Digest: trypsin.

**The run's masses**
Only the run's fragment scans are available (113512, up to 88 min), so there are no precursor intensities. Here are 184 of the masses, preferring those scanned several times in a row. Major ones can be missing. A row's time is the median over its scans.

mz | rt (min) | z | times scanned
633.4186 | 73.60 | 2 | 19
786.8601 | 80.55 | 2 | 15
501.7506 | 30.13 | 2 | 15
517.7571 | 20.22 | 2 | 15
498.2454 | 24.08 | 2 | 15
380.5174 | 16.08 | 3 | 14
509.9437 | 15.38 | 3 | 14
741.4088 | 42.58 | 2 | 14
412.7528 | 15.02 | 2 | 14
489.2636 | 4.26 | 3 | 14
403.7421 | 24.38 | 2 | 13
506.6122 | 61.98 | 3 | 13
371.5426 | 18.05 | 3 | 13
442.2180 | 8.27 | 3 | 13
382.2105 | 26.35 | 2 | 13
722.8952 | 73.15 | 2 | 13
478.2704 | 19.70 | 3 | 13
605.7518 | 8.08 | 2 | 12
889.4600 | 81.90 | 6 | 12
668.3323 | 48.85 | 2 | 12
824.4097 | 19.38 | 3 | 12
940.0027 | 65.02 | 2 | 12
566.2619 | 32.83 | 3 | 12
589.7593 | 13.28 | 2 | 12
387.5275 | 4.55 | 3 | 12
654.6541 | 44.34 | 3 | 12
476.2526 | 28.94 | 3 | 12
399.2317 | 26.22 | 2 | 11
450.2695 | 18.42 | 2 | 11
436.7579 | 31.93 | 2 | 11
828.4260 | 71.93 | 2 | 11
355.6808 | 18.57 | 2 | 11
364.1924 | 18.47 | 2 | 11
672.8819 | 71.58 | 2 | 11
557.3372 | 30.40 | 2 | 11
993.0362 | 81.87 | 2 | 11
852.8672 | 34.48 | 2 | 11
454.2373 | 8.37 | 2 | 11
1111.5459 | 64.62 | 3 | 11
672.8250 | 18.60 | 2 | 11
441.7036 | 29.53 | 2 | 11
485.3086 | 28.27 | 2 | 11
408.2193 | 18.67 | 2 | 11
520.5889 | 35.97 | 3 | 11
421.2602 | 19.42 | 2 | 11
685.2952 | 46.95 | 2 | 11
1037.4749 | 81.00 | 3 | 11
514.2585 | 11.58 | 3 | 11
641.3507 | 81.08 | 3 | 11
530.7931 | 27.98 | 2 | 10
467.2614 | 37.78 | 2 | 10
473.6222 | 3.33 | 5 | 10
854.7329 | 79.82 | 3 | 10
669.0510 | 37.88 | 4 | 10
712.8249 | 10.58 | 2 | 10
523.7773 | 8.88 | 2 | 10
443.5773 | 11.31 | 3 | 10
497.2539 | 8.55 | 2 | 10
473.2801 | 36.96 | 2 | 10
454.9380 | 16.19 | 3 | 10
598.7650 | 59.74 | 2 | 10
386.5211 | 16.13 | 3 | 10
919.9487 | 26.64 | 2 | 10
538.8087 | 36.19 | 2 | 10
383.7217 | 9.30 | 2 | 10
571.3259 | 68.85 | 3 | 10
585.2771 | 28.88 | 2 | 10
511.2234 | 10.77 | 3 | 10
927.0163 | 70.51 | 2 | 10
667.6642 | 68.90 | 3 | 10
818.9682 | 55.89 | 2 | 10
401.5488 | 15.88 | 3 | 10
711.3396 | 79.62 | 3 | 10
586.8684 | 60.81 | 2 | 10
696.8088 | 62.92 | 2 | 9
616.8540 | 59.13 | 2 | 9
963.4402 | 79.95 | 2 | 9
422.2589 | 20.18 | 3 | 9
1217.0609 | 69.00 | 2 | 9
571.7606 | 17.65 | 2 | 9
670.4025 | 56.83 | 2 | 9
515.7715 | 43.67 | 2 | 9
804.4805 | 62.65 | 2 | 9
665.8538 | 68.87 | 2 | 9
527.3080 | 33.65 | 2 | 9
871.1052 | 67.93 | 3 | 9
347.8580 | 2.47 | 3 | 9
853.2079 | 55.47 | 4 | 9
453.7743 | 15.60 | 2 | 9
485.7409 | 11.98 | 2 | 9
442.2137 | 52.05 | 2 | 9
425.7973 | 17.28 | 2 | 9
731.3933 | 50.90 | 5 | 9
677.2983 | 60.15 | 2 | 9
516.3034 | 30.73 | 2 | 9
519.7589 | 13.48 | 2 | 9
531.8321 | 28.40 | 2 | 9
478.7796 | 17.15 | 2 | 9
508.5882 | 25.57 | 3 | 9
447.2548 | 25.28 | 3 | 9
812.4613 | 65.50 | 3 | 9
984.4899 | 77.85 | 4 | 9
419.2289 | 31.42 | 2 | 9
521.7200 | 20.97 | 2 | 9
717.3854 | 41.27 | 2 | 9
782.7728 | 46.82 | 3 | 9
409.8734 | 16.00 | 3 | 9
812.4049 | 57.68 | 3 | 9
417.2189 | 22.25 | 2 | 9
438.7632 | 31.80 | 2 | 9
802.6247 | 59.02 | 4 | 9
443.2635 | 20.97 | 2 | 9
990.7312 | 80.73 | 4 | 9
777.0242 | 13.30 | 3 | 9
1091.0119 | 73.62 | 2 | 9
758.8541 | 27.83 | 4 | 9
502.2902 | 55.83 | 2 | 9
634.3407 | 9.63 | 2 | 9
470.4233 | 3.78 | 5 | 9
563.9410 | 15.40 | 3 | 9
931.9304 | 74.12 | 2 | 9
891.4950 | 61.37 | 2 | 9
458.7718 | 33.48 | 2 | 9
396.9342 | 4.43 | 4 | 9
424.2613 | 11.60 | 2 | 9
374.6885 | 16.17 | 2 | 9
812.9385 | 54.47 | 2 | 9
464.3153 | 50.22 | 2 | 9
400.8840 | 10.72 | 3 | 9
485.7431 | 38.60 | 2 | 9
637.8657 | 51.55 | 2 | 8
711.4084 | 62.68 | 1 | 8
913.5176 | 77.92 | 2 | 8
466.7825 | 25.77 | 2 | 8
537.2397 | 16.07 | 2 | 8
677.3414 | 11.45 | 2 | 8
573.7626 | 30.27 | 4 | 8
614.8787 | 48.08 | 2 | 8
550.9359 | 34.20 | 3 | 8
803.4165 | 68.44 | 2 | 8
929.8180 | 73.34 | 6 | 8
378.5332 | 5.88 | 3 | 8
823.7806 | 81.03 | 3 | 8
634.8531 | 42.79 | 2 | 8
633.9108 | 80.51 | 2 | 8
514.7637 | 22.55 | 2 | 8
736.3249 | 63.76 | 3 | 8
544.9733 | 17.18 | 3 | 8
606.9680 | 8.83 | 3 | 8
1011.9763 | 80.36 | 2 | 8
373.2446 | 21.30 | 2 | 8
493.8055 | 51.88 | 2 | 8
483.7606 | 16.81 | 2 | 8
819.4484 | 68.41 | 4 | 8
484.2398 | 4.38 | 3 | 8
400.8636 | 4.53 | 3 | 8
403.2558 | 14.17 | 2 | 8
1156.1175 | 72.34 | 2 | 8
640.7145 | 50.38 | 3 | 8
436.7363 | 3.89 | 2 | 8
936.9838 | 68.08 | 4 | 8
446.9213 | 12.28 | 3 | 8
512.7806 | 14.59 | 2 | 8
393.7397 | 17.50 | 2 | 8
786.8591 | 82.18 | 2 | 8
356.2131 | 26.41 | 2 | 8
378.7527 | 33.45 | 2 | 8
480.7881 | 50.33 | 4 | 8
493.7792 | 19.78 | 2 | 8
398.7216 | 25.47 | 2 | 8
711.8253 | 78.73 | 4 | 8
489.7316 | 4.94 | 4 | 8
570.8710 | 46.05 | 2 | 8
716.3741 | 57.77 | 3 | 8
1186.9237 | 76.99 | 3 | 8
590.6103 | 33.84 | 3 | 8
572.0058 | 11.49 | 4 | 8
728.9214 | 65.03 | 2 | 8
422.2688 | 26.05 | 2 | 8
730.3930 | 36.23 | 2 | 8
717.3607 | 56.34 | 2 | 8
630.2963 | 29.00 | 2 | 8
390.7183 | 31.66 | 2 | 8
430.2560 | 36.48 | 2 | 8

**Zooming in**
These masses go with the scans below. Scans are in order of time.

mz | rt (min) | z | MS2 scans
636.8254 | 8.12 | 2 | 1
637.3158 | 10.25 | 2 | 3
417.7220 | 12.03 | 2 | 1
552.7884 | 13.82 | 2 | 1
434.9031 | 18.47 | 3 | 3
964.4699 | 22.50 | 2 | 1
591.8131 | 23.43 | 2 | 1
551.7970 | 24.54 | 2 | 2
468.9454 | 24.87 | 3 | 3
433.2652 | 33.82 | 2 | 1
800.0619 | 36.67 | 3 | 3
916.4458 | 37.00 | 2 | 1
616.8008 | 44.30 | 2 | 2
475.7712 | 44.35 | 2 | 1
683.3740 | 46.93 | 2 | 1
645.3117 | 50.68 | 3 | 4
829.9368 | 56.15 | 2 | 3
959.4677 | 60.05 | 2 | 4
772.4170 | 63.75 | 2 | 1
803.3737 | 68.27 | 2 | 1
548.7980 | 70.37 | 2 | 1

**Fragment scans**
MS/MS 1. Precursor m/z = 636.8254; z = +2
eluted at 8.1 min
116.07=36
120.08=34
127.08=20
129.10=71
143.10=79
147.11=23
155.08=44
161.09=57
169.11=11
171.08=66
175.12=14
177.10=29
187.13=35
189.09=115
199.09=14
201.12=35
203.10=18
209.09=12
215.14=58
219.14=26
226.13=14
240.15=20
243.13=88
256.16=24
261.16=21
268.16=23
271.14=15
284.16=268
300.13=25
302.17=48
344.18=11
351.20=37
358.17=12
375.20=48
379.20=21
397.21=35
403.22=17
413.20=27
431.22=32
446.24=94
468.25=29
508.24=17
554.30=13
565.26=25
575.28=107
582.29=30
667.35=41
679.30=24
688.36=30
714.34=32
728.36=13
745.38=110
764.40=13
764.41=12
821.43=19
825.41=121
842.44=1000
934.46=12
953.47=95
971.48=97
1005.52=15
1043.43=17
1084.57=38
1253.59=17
Putative IDs:
1. STIEPGIEANNK 0.99
What each peak is: 161.09 is a2 | 189.09 is b2 | 215.14 is TI internal | 243.13 is IE internal | 261.16 is y2 | 284.16 is b3-H2O | 302.17 is b3 | 344.18 is TIE internal | 358.17 is y3-NH3 | 375.20 is y3 | 397.21 is IEPG internal | 403.22 is a4 | 413.20 is b4-H2O | 431.22 is b4 | 446.24 is y4 | 468.25 is PGIEA internal | 575.28 is y5 | 582.29 is PGIEAN internal | 688.36 is y6 | 728.36 is y7-NH3 | 745.38 is y7 | 825.41 is y8-NH3 | 842.44 is y8 | 953.47 is y9-H2O | 971.48 is y9 | 1084.57 is y10

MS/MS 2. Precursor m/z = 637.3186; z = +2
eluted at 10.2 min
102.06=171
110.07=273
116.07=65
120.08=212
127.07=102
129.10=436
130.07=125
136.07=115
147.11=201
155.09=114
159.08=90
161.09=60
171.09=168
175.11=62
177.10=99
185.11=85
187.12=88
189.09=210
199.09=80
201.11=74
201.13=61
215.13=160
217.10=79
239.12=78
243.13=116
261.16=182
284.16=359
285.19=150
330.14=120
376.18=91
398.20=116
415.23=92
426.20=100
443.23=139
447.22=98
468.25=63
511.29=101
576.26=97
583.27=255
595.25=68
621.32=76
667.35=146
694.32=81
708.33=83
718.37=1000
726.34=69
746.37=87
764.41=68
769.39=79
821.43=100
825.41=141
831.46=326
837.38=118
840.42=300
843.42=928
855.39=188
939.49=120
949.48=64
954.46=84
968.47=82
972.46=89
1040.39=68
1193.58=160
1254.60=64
Relative to scan 1, the neutral mass is about 0.99 Da heavier. The peaks in common include scan 1's b2 and y2. Shifted by that mass: scan 1's y3 to 376.18, y4 to 447.22, y5 to 576.26, y7 to 746.37, y8 to 843.42.
Putative IDs:
1. STIEPGIEAN(+0.98)NK 0.95
What each peak is: 102.06 is immonium E | 161.09 is a2 | 189.09 is b2 | 261.16 is y2 | 284.16 is b3-H2O | 376.18 is y3 | 447.22 is y4 | 468.25 is PGIEA internal | 576.26 is y5 | 583.27 is PGIEAN(+0.98) internal | 746.37 is y7 | 825.41 is y8-H2O | 843.42 is y8 | 954.46 is y9-H2O | 972.46 is y9

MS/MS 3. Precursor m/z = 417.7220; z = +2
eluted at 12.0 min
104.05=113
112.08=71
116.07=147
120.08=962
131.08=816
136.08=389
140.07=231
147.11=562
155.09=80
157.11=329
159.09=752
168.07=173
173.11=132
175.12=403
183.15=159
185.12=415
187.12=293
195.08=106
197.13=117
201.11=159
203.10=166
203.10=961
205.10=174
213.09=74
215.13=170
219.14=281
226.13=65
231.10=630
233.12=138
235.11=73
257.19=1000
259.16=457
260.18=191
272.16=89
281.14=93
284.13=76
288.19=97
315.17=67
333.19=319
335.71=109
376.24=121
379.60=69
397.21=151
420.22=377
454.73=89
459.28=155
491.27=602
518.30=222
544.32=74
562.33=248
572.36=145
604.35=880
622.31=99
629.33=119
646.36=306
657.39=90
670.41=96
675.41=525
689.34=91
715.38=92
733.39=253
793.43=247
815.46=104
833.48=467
Putative IDs:
1. TEIASWK 0.99
What each peak is: 147.11 is y1 | 203.10 is a2 | 213.09 is b2-H2O | 231.10 is b2 | 272.16 is IAS internal | 333.19 is y2 | 397.21 is b4-H2O | 420.22 is y3 | 491.27 is y4 | 604.35 is y5 | 715.38 is y6-H2O | 733.39 is y6

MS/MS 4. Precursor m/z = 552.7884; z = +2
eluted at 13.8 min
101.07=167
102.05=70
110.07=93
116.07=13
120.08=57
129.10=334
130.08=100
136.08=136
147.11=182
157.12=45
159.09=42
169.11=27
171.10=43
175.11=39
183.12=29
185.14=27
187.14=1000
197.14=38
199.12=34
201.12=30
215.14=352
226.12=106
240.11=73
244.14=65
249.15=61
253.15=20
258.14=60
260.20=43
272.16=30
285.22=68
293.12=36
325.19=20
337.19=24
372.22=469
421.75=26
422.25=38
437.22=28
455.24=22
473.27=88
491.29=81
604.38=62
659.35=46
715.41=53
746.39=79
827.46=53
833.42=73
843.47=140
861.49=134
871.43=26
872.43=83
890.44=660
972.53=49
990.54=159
Putative IDs:
1. TLGSSWTPQK 0.99
What each peak is: 101.07 is immonium Q | 187.14 is a2 | 215.14 is b2 | 272.16 is b3 | 372.22 is y3 | 473.27 is y4 | 659.35 is y5 | 746.39 is y6 | 833.42 is y7 | 872.43 is y8-H2O | 890.44 is y8

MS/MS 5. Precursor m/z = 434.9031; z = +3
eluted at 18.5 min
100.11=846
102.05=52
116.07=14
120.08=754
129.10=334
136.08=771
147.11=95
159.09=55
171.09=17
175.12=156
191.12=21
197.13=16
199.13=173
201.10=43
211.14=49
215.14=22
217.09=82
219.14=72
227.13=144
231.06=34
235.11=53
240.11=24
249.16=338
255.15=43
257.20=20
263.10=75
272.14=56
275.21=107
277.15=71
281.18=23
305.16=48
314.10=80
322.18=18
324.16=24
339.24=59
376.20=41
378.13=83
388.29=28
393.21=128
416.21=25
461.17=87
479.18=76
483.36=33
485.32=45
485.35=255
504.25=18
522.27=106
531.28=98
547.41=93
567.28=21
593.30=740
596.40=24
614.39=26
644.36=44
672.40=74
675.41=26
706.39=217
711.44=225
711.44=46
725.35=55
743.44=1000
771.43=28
Putative IDs:
1. FDDTIPEPIKK 0.99
What each peak is: 120.08 is immonium F | 129.10 is y1-H2O | 235.11 is a2 | 257.20 is y2-H2O | 263.10 is b2 | 275.21 is y2 | 324.16 is PEP internal | 339.24 is PIK internal | 378.13 is b3 | 388.29 is y3 | 461.17 is b4-H2O | 479.18 is b4 | 485.35 is y4 | 614.39 is y5 | 711.44 is y6

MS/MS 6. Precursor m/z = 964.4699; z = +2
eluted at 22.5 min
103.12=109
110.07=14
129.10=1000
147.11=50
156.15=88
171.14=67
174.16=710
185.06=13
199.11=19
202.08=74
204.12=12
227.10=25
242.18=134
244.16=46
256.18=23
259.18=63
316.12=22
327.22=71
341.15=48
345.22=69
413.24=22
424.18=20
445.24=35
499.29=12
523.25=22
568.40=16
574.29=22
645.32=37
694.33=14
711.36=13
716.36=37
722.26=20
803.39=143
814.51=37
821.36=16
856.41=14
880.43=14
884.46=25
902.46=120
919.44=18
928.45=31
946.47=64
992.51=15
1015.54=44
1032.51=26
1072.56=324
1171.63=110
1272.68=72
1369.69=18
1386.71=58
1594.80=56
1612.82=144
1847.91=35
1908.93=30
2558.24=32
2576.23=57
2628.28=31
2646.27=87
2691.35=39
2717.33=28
Putative IDs:
1. NSNPENTVGLVSAAESNPK 0.99
What each peak is: 129.10 is y1-H2O | 202.08 is b2 | 316.12 is b3 | 341.15 is NPE internal | 445.24 is y4 | 574.29 is y5 | 645.32 is y6 | 716.36 is y7 | 803.39 is y8 | 902.46 is y9 | 1015.54 is y10 | 1072.56 is y11 | 1171.63 is y12 | 1272.68 is y13 | 1369.69 is y14-NH3 | 1386.71 is y14 | 1594.80 is y16-H2O | 1612.82 is y16

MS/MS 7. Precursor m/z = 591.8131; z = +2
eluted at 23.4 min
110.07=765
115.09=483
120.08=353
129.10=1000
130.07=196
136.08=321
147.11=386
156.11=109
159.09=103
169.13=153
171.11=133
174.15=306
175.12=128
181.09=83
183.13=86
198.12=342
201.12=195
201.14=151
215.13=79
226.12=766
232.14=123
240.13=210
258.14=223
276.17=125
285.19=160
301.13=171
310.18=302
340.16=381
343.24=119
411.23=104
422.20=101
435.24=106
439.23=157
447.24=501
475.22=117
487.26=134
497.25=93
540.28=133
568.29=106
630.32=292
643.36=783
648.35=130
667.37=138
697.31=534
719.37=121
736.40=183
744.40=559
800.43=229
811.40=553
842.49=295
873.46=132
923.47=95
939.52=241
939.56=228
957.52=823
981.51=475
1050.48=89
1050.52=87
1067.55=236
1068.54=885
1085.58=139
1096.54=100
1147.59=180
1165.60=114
Putative IDs:
1. PQNVTPVHYK 0.99
What each peak is: 110.07 is immonium H | 136.08 is immonium Y | 201.12 is VT internal | 226.12 is b2 | 301.13 is HY internal | 310.18 is y2 | 340.16 is b3 | 411.23 is a4 | 422.20 is b4-NH3 | 435.24 is TPVH internal | 439.23 is b4 | 447.24 is y3 | 497.25 is PVHY internal | 540.28 is b5 | 643.36 is y5 | 719.37 is b7-NH3 | 736.40 is b7 | 744.40 is y6 | 873.46 is b8 | 957.52 is y8 | 1068.54 is y9-NH3 | 1085.58 is y9

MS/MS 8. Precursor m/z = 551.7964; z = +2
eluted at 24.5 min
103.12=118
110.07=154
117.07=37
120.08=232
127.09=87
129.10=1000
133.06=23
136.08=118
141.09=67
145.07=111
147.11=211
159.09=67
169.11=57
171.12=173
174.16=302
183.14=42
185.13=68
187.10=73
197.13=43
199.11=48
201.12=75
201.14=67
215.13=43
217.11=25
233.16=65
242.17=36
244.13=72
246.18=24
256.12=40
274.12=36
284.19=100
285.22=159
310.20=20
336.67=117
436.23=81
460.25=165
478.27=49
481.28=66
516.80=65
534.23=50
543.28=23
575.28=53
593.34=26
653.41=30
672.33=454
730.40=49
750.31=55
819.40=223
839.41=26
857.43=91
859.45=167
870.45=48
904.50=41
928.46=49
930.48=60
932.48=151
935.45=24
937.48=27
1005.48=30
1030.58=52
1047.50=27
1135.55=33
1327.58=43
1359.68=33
Putative IDs:
1. AVIFPDTSPR 0.99
What each peak is: 120.08 is immonium F | 171.12 is b2 | 336.67 is y6^2+ | 460.25 is y4 | 575.28 is y5 | 672.33 is y6 | 819.40 is y7 | 932.48 is y8

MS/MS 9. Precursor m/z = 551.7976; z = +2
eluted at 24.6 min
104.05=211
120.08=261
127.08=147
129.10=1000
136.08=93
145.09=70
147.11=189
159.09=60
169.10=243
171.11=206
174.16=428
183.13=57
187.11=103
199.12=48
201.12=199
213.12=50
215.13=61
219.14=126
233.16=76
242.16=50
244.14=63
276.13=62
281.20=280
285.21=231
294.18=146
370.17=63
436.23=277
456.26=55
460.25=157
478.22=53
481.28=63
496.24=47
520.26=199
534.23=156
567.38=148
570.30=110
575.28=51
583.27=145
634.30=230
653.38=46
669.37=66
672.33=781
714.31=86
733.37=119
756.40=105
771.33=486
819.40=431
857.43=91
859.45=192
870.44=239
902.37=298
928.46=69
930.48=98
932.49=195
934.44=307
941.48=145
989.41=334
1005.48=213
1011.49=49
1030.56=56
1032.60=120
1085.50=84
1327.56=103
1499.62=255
The same precursor as scan 8 and at about the same time. Recurring here: scan 8's b2, y4, y5, y6, y7 and y8.
Putative IDs:
1. AVIFPDTSPR 0.99
What each peak is: 120.08 is immonium F | 171.11 is b2 | 460.25 is y4 | 575.28 is y5 | 672.33 is y6 | 819.40 is y7 | 928.46 is b9 | 932.49 is y8

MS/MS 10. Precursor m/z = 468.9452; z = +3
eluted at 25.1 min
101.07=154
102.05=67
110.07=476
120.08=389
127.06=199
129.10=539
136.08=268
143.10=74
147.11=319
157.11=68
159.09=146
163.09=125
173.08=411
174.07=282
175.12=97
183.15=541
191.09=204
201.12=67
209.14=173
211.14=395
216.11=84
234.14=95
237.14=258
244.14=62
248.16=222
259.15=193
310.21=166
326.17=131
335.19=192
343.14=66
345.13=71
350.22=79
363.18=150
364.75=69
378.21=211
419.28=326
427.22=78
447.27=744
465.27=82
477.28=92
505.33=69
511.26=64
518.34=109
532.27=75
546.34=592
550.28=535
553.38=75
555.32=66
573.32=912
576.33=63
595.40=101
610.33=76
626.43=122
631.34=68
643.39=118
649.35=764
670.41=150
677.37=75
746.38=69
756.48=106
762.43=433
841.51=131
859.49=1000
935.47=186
Putative IDs:
1. PLVHVPLVSQTSK 0.99
What each peak is: 110.07 is immonium H | 183.15 is a2 | 209.14 is VH-CO internal | 211.14 is b2 | 234.14 is y2 | 237.14 is VH internal | 310.21 is b3 | 350.22 is LVH internal | 419.28 is a4 | 447.27 is b4 | 518.34 is a5 | 532.27 is y5-H2O | 546.34 is b5 | 550.28 is y5 | 631.34 is y6-H2O | 643.39 is b6 | 649.35 is y6 | 756.48 is b7 | 762.43 is y7 | 859.49 is y8

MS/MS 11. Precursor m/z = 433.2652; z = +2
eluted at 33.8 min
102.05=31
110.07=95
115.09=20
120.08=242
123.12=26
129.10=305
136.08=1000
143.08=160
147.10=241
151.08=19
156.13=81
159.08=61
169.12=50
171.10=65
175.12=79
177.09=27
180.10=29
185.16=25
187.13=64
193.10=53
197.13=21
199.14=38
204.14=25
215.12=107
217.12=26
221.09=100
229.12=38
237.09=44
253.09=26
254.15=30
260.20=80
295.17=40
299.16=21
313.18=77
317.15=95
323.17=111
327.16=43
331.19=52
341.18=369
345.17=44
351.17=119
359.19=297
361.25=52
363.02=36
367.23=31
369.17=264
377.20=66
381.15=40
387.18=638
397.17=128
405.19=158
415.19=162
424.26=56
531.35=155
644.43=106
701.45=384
Putative IDs:
1. YGLGLTIK isolated at M+1 0.95
What each peak is: 129.10 is y1-H2O | 136.08 is immonium Y | 193.10 is a2 | 221.09 is b2 | 260.20 is y2 | 531.35 is y5 | 644.43 is y6 | 701.45 is y7

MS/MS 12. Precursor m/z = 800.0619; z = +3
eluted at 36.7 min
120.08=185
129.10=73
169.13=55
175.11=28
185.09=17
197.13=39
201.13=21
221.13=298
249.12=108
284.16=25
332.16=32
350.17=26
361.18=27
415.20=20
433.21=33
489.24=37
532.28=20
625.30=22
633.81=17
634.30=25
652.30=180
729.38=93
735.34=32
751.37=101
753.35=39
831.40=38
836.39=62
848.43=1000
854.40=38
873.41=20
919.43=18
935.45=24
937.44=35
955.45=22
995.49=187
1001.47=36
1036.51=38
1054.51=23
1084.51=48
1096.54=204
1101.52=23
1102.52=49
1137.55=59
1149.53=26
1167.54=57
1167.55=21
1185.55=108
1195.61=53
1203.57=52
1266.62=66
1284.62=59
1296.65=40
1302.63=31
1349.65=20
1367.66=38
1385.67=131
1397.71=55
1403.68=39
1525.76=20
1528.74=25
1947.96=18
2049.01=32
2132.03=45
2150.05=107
Putative IDs:
1. TFTTVADHQTTVTFPVYQGER 0.99
What each peak is: 120.08 is immonium F | 169.13 is PV-CO internal | 197.13 is PV internal | 221.13 is a2 | 249.12 is b2 | 332.16 is b3-H2O | 350.17 is b3 | 361.18 is y3 | 433.21 is b4-H2O | 489.24 is y4 | 532.28 is b5-H2O | 652.30 is y5 | 751.37 is y6 | 831.40 is y7-NH3 | 848.43 is y7 | 873.41 is b8 | 995.49 is y8 | 1001.47 is b9 | 1084.51 is b10-H2O | 1096.54 is y9 | 1102.52 is b10 | 1185.55 is b11-H2O | 1195.61 is y10 | 1203.57 is b11 | 1284.62 is b12-H2O | 1296.65 is y11 | 1302.63 is b12 | 1385.67 is b13-H2O | 1397.71 is y12 | 1403.68 is b13 | 1525.76 is y13 | 1947.96 is y17 | 2049.01 is y18 | 2132.03 is y19-H2O | 2150.05 is y19

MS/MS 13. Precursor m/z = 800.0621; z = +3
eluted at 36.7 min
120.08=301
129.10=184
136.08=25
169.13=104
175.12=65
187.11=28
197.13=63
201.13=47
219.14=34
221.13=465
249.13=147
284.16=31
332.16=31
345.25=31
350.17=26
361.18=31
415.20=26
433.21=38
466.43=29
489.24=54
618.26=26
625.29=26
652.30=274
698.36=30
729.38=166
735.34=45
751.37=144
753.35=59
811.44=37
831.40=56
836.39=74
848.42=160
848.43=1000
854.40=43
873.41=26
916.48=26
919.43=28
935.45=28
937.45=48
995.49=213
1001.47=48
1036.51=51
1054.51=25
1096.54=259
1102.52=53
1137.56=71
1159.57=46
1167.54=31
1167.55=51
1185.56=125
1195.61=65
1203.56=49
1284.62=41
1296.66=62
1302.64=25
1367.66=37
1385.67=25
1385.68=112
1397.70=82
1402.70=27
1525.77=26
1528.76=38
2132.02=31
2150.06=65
The same precursor as scan 12 and at about the same time. Shared peaks include scan 12's y7, y8, y9, y10, y11, y12, y13 and y19.
Putative IDs:
1. TFTTVADHQTTVTFPVYQGER 0.99
What each peak is: 120.08 is immonium F | 136.08 is immonium Y | 169.13 is PV-CO internal | 175.12 is y1 | 197.13 is PV internal | 221.13 is a2 | 249.13 is b2 | 332.16 is b3-H2O | 350.17 is b3 | 361.18 is y3 | 433.21 is b4-H2O | 489.24 is y4 | 652.30 is y5 | 751.37 is y6 | 831.40 is y7-NH3 | 848.43 is y7 | 873.41 is b8 | 995.49 is y8 | 1001.47 is b9 | 1096.54 is y9 | 1102.52 is b10 | 1185.56 is b11-H2O | 1195.61 is y10 | 1203.56 is b11 | 1284.62 is b12-H2O | 1296.66 is y11 | 1302.64 is b12 | 1385.67 is b13-H2O | 1397.70 is y12 | 1525.77 is y13 | 2132.02 is y19-H2O | 2150.06 is y19

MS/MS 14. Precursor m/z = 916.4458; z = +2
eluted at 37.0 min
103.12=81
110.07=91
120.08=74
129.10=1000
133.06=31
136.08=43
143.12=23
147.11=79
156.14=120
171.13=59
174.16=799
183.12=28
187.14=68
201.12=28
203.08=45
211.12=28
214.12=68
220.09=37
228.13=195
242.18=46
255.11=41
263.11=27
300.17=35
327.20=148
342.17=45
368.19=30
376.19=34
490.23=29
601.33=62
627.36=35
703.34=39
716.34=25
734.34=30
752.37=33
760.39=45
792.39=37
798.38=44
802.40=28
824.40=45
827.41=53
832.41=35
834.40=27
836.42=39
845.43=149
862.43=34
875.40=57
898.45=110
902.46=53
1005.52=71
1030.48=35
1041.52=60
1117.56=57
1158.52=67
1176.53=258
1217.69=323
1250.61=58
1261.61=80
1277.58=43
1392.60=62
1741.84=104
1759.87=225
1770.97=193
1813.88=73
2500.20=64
Putative IDs:
1. LNVIDTPGFGDNVNNDK 0.99
What each peak is: 120.08 is immonium F | 129.10 is y1-H2O | 228.13 is b2 | 327.20 is b3 | 376.19 is y3 | 490.23 is y4 | 703.34 is y6 | 875.40 is y8 | 1158.52 is y11-H2O | 1176.53 is y11 | 1277.58 is y12 | 1392.60 is y13

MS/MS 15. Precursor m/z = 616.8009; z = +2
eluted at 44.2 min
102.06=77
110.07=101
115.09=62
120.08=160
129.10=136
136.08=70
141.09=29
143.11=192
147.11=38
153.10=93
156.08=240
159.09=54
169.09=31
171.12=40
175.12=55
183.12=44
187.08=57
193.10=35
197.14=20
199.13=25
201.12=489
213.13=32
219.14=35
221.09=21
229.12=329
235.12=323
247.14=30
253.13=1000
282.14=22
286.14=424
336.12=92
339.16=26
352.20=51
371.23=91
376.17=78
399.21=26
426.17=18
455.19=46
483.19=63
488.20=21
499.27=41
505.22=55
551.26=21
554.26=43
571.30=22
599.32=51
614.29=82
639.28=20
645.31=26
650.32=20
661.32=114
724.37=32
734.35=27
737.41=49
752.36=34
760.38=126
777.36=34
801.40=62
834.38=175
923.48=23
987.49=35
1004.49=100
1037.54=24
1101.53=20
Putative IDs:
1. VEGIGYDFVPH 0.99
What each peak is: 102.06 is immonium E | 110.07 is immonium H | 120.08 is immonium F | 136.08 is immonium Y | 156.08 is y1 | 193.10 is GY-CO internal | 201.12 is a2 | 221.09 is GY internal | 229.12 is b2 | 235.12 is y2-H2O | 253.13 is y2 | 286.14 is b3 | 336.12 is GYD internal | 352.20 is y3 | 483.19 is GYDF internal | 499.27 is y4 | 614.29 is y5 | 777.36 is y6 | 834.38 is y7 | 1004.49 is y9

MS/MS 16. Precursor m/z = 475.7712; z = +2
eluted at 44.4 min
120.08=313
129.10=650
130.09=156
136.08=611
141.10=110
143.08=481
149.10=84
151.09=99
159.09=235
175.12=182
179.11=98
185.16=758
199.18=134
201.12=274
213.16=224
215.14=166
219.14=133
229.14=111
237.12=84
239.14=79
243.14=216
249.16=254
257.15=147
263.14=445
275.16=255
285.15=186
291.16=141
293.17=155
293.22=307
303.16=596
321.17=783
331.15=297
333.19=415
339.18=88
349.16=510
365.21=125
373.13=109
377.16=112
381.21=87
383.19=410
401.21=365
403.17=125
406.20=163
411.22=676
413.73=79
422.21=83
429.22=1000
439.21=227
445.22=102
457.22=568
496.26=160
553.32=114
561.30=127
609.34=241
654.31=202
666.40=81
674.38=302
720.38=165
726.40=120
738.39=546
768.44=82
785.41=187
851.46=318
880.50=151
Putative IDs:
1. VLELYWK 0.90
What each peak is: 129.10 is y1-H2O | 130.09 is y1-NH3 | 136.08 is immonium Y | 185.16 is a2 | 213.16 is b2 | 333.19 is y2 | 406.20 is ELY internal | 496.26 is y3 | 609.34 is y4 | 720.38 is y5-H2O | 738.39 is y5 | 851.46 is y6

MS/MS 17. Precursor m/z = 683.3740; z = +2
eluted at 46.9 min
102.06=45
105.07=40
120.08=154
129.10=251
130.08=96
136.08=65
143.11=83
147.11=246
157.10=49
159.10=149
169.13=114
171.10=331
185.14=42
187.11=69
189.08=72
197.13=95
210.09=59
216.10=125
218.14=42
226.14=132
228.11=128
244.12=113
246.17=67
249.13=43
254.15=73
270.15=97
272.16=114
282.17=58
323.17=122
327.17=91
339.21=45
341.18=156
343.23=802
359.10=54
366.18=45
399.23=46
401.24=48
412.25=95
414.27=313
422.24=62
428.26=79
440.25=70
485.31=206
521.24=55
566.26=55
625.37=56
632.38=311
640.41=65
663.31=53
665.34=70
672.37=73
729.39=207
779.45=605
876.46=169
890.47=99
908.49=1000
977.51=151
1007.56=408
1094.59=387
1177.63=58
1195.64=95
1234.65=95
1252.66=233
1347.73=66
Putative IDs:
1. LGTSVEFFAAPVK 0.99
What each peak is: 102.06 is immonium E | 120.08 is immonium F | 147.11 is y1 | 197.13 is PV internal | 254.15 is b3-H2O | 272.16 is b3 | 339.21 is AAPV internal | 341.18 is b4-H2O | 343.23 is y3 | 366.18 is FFA internal | 414.27 is y4 | 440.25 is b5-H2O | 485.31 is y5 | 632.38 is y6 | 779.45 is y7 | 890.47 is y8-H2O | 908.49 is y8 | 1007.56 is y9 | 1094.59 is y10 | 1177.63 is y11-H2O | 1195.64 is y11 | 1234.65 is y12-H2O | 1252.66 is y12

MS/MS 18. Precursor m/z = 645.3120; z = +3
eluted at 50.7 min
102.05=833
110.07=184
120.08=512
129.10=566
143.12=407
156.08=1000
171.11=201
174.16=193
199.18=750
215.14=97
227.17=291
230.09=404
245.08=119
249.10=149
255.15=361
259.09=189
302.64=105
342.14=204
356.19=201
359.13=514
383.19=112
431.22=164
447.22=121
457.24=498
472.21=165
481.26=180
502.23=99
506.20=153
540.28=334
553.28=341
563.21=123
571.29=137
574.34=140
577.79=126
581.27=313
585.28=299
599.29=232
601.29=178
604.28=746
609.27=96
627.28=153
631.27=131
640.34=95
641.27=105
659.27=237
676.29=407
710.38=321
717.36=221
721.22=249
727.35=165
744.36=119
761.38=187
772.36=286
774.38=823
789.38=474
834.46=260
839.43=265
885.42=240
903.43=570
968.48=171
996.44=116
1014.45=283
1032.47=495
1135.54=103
Putative IDs:
1. IINDEFGIEEGLM(+15.99)TTVH 0.99
What each peak is: 102.05 is immonium E | 110.07 is immonium H | 120.08 is immonium F | 143.12 is GI-CO internal | 156.08 is y1 | 171.11 is GI internal | 199.18 is a2 | 227.17 is b2 | 245.08 is DE internal | 255.15 is y2 | 259.09 is EE internal | 302.64 is y5^2+ | 356.19 is y3 | 447.22 is EFGI internal | 457.24 is y4 | 472.21 is INDE internal | 540.28 is y5-CH4SO | 604.28 is y5 | 710.38 is y7-CH4SO | 717.36 is y6 | 761.38 is a7 | 772.36 is b7-NH3 | 774.38 is y7 | 789.38 is b7 | 839.43 is y8-CH4SO | 903.43 is y8 | 1014.45 is y9-H2O | 1032.47 is y9

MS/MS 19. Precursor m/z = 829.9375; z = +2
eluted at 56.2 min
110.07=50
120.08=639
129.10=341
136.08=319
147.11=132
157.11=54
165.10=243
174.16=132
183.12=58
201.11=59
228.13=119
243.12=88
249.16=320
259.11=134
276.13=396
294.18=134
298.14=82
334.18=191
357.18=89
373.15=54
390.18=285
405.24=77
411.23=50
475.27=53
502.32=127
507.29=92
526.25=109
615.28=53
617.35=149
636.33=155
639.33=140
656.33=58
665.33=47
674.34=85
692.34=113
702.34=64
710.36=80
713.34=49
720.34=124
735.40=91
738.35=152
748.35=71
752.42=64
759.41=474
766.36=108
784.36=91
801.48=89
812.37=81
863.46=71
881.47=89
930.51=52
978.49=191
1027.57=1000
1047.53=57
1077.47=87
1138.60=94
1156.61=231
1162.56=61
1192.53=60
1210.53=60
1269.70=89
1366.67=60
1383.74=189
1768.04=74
Putative IDs:
1. FQNLEPEAIDLLEK 0.99
What each peak is: 120.08 is immonium F | 147.11 is y1 | 228.13 is NL internal | 259.11 is b2-NH3 | 276.13 is b2 | 298.14 is PEA internal | 357.18 is NLE internal | 373.15 is b3-NH3 | 390.18 is b3 | 502.32 is y4 | 526.25 is PEAID internal | 615.28 is b5-NH3 | 617.35 is y5 | 639.33 is PEAIDL internal | 801.48 is y7 | 930.51 is y8 | 1027.57 is y9 | 1138.60 is y10-H2O | 1156.61 is y10 | 1269.70 is y11 | 1366.67 is b12-NH3 | 1383.74 is b12

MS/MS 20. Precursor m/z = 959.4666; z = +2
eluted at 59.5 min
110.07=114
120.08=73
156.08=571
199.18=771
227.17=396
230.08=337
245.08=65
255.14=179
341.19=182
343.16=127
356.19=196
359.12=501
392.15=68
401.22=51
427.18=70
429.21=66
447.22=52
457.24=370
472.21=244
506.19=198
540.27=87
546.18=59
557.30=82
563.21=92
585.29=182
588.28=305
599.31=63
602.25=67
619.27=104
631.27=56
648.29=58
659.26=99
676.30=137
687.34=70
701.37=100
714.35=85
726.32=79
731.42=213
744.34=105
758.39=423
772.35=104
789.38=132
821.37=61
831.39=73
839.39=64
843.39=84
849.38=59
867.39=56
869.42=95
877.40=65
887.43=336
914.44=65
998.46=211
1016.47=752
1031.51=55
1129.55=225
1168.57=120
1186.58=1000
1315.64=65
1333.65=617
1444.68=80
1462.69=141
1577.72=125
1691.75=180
Against scan 18, the neutral mass is about 16.00 Da lighter. Shared peaks include scan 18's b2, b7, y1, y2, y3 and y4. Shifted by that mass: scan 18's y5 to 588.28, y6 to 701.37, y7 to 758.39, y8 to 887.43, y9 to 1016.47.
Putative IDs:
1. IINDEFGIEEGLMTTVH 0.99
What each peak is: 110.07 is immonium H | 120.08 is immonium F | 156.08 is y1 | 199.18 is a2 | 227.17 is b2 | 230.08 is ND internal | 245.08 is DE internal | 255.14 is y2 | 343.16 is IND internal | 356.19 is y3 | 359.12 is NDE internal | 392.15 is DEF internal | 447.22 is EFGI internal | 457.24 is y4 | 506.19 is NDEF internal | 585.29 is b5 | 588.28 is y5 | 701.37 is y6 | 714.35 is b6-H2O | 758.39 is y7 | 772.35 is b7-NH3 | 789.38 is b7 | 869.42 is y8-H2O | 887.43 is y8 | 998.46 is y9-H2O | 1016.47 is y9 | 1031.51 is b9 | 1129.55 is y10 | 1168.57 is y11-H2O | 1186.58 is y11 | 1315.64 is y12-H2O | 1333.65 is y12 | 1444.68 is b13-NH3 | 1462.69 is y13 | 1577.72 is y14 | 1691.75 is y15

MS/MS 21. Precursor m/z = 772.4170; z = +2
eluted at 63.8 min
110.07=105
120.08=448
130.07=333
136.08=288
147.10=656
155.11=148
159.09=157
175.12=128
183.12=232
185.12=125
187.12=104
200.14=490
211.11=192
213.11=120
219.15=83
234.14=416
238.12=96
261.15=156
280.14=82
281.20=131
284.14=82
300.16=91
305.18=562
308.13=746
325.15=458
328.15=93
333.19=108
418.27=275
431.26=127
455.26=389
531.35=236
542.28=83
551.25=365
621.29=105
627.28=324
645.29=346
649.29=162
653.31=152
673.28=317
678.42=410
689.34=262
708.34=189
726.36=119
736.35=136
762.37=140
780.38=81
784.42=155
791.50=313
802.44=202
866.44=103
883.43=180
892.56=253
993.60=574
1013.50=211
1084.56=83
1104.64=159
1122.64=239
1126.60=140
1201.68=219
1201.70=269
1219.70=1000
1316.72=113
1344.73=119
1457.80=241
Putative IDs:
1. N(-17.03)LNPETTLFLIASK 0.60
2. NLN(-17.03)PETTLFLIASK 0.15
These differ only in where the modification sits.
What each peak is for the first candidate: 120.08 is immonium F | 234.14 is y2 | 305.18 is y3 | 308.13 is b3-NH3 | 325.15 is b3 | 328.15 is PET internal | 418.27 is y4 | 531.35 is y5 | 542.28 is PETTL internal | 551.25 is b5 | 678.42 is y6 | 791.50 is y7 | 866.44 is b8 | 892.56 is y8 | 993.60 is y9 | 1013.50 is b9 | 1104.64 is y10-H2O | 1122.64 is y10 | 1201.68 is y11-H2O | 1219.70 is y11 | 1316.72 is y12-NH3

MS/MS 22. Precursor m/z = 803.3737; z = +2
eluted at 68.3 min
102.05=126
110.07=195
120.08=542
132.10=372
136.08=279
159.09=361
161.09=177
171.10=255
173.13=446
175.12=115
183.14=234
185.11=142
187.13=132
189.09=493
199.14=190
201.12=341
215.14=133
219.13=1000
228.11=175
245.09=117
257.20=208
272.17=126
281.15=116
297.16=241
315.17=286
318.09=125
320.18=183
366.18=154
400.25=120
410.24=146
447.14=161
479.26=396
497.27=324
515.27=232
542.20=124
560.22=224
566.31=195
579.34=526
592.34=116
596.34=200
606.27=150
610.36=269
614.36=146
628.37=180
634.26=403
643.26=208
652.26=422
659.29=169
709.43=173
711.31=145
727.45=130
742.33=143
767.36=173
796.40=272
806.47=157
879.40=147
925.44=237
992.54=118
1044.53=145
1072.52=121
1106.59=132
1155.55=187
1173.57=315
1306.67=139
Putative IDs: no confident match

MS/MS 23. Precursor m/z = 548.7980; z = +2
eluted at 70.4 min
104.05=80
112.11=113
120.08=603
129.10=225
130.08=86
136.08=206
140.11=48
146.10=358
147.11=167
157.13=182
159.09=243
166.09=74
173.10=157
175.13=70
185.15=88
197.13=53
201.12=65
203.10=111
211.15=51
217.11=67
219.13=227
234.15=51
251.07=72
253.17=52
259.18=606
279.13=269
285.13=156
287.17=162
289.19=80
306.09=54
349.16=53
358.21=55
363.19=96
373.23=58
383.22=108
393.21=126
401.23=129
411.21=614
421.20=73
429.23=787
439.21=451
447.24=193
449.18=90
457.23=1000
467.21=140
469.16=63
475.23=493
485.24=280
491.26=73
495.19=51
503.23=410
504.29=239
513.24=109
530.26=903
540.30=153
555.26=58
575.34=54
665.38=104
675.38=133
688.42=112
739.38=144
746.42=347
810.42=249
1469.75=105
Putative IDs:
1. (+26.02)-LFAAIM(+15.99)NFK 0.55
What each peak is: 104.05 is immonium M | 112.11 is a1 | 120.08 is immonium F | 129.10 is y1-H2O | 140.11 is b1 | 147.11 is y1 | 259.18 is a2 | 287.17 is b2 | 358.21 is b3 | 555.26 is y4 | 675.38 is y6-CH4SO | 739.38 is y6 | 746.42 is y7-CH4SO | 810.42 is y7

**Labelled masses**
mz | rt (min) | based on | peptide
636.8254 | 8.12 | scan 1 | STIEPGIEANNK
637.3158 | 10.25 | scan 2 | STIEPGIEAN(+0.98)NK
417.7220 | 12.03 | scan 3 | TEIASWK
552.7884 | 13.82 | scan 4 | TLGSSWTPQK
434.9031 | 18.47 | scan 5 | FDDTIPEPIKK
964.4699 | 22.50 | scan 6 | NSNPENTVGLVSAAESNPK
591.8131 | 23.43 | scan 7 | PQNVTPVHYK
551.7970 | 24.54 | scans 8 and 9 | AVIFPDTSPR
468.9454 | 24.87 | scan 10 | PLVHVPLVSQTSK
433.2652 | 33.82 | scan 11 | YGLGLTIK isolated at M+1
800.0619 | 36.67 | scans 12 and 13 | TFTTVADHQTTVTFPVYQGER
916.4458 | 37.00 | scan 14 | LNVIDTPGFGDNVNNDK
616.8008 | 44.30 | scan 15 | VEGIGYDFVPH
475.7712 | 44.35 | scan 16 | VLELYWK
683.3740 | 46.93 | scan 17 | LGTSVEFFAAPVK
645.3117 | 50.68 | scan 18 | IINDEFGIEEGLM(+15.99)TTVH
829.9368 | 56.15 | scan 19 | FQNLEPEAIDLLEK
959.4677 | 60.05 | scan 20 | IINDEFGIEEGLMTTVH
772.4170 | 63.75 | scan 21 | N(-17.03)LNPETTLFLIASK (uncertain)
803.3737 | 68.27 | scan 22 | not assigned
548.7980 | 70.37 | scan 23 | (+26.02)-LFAAIM(+15.99)NFK (uncertain)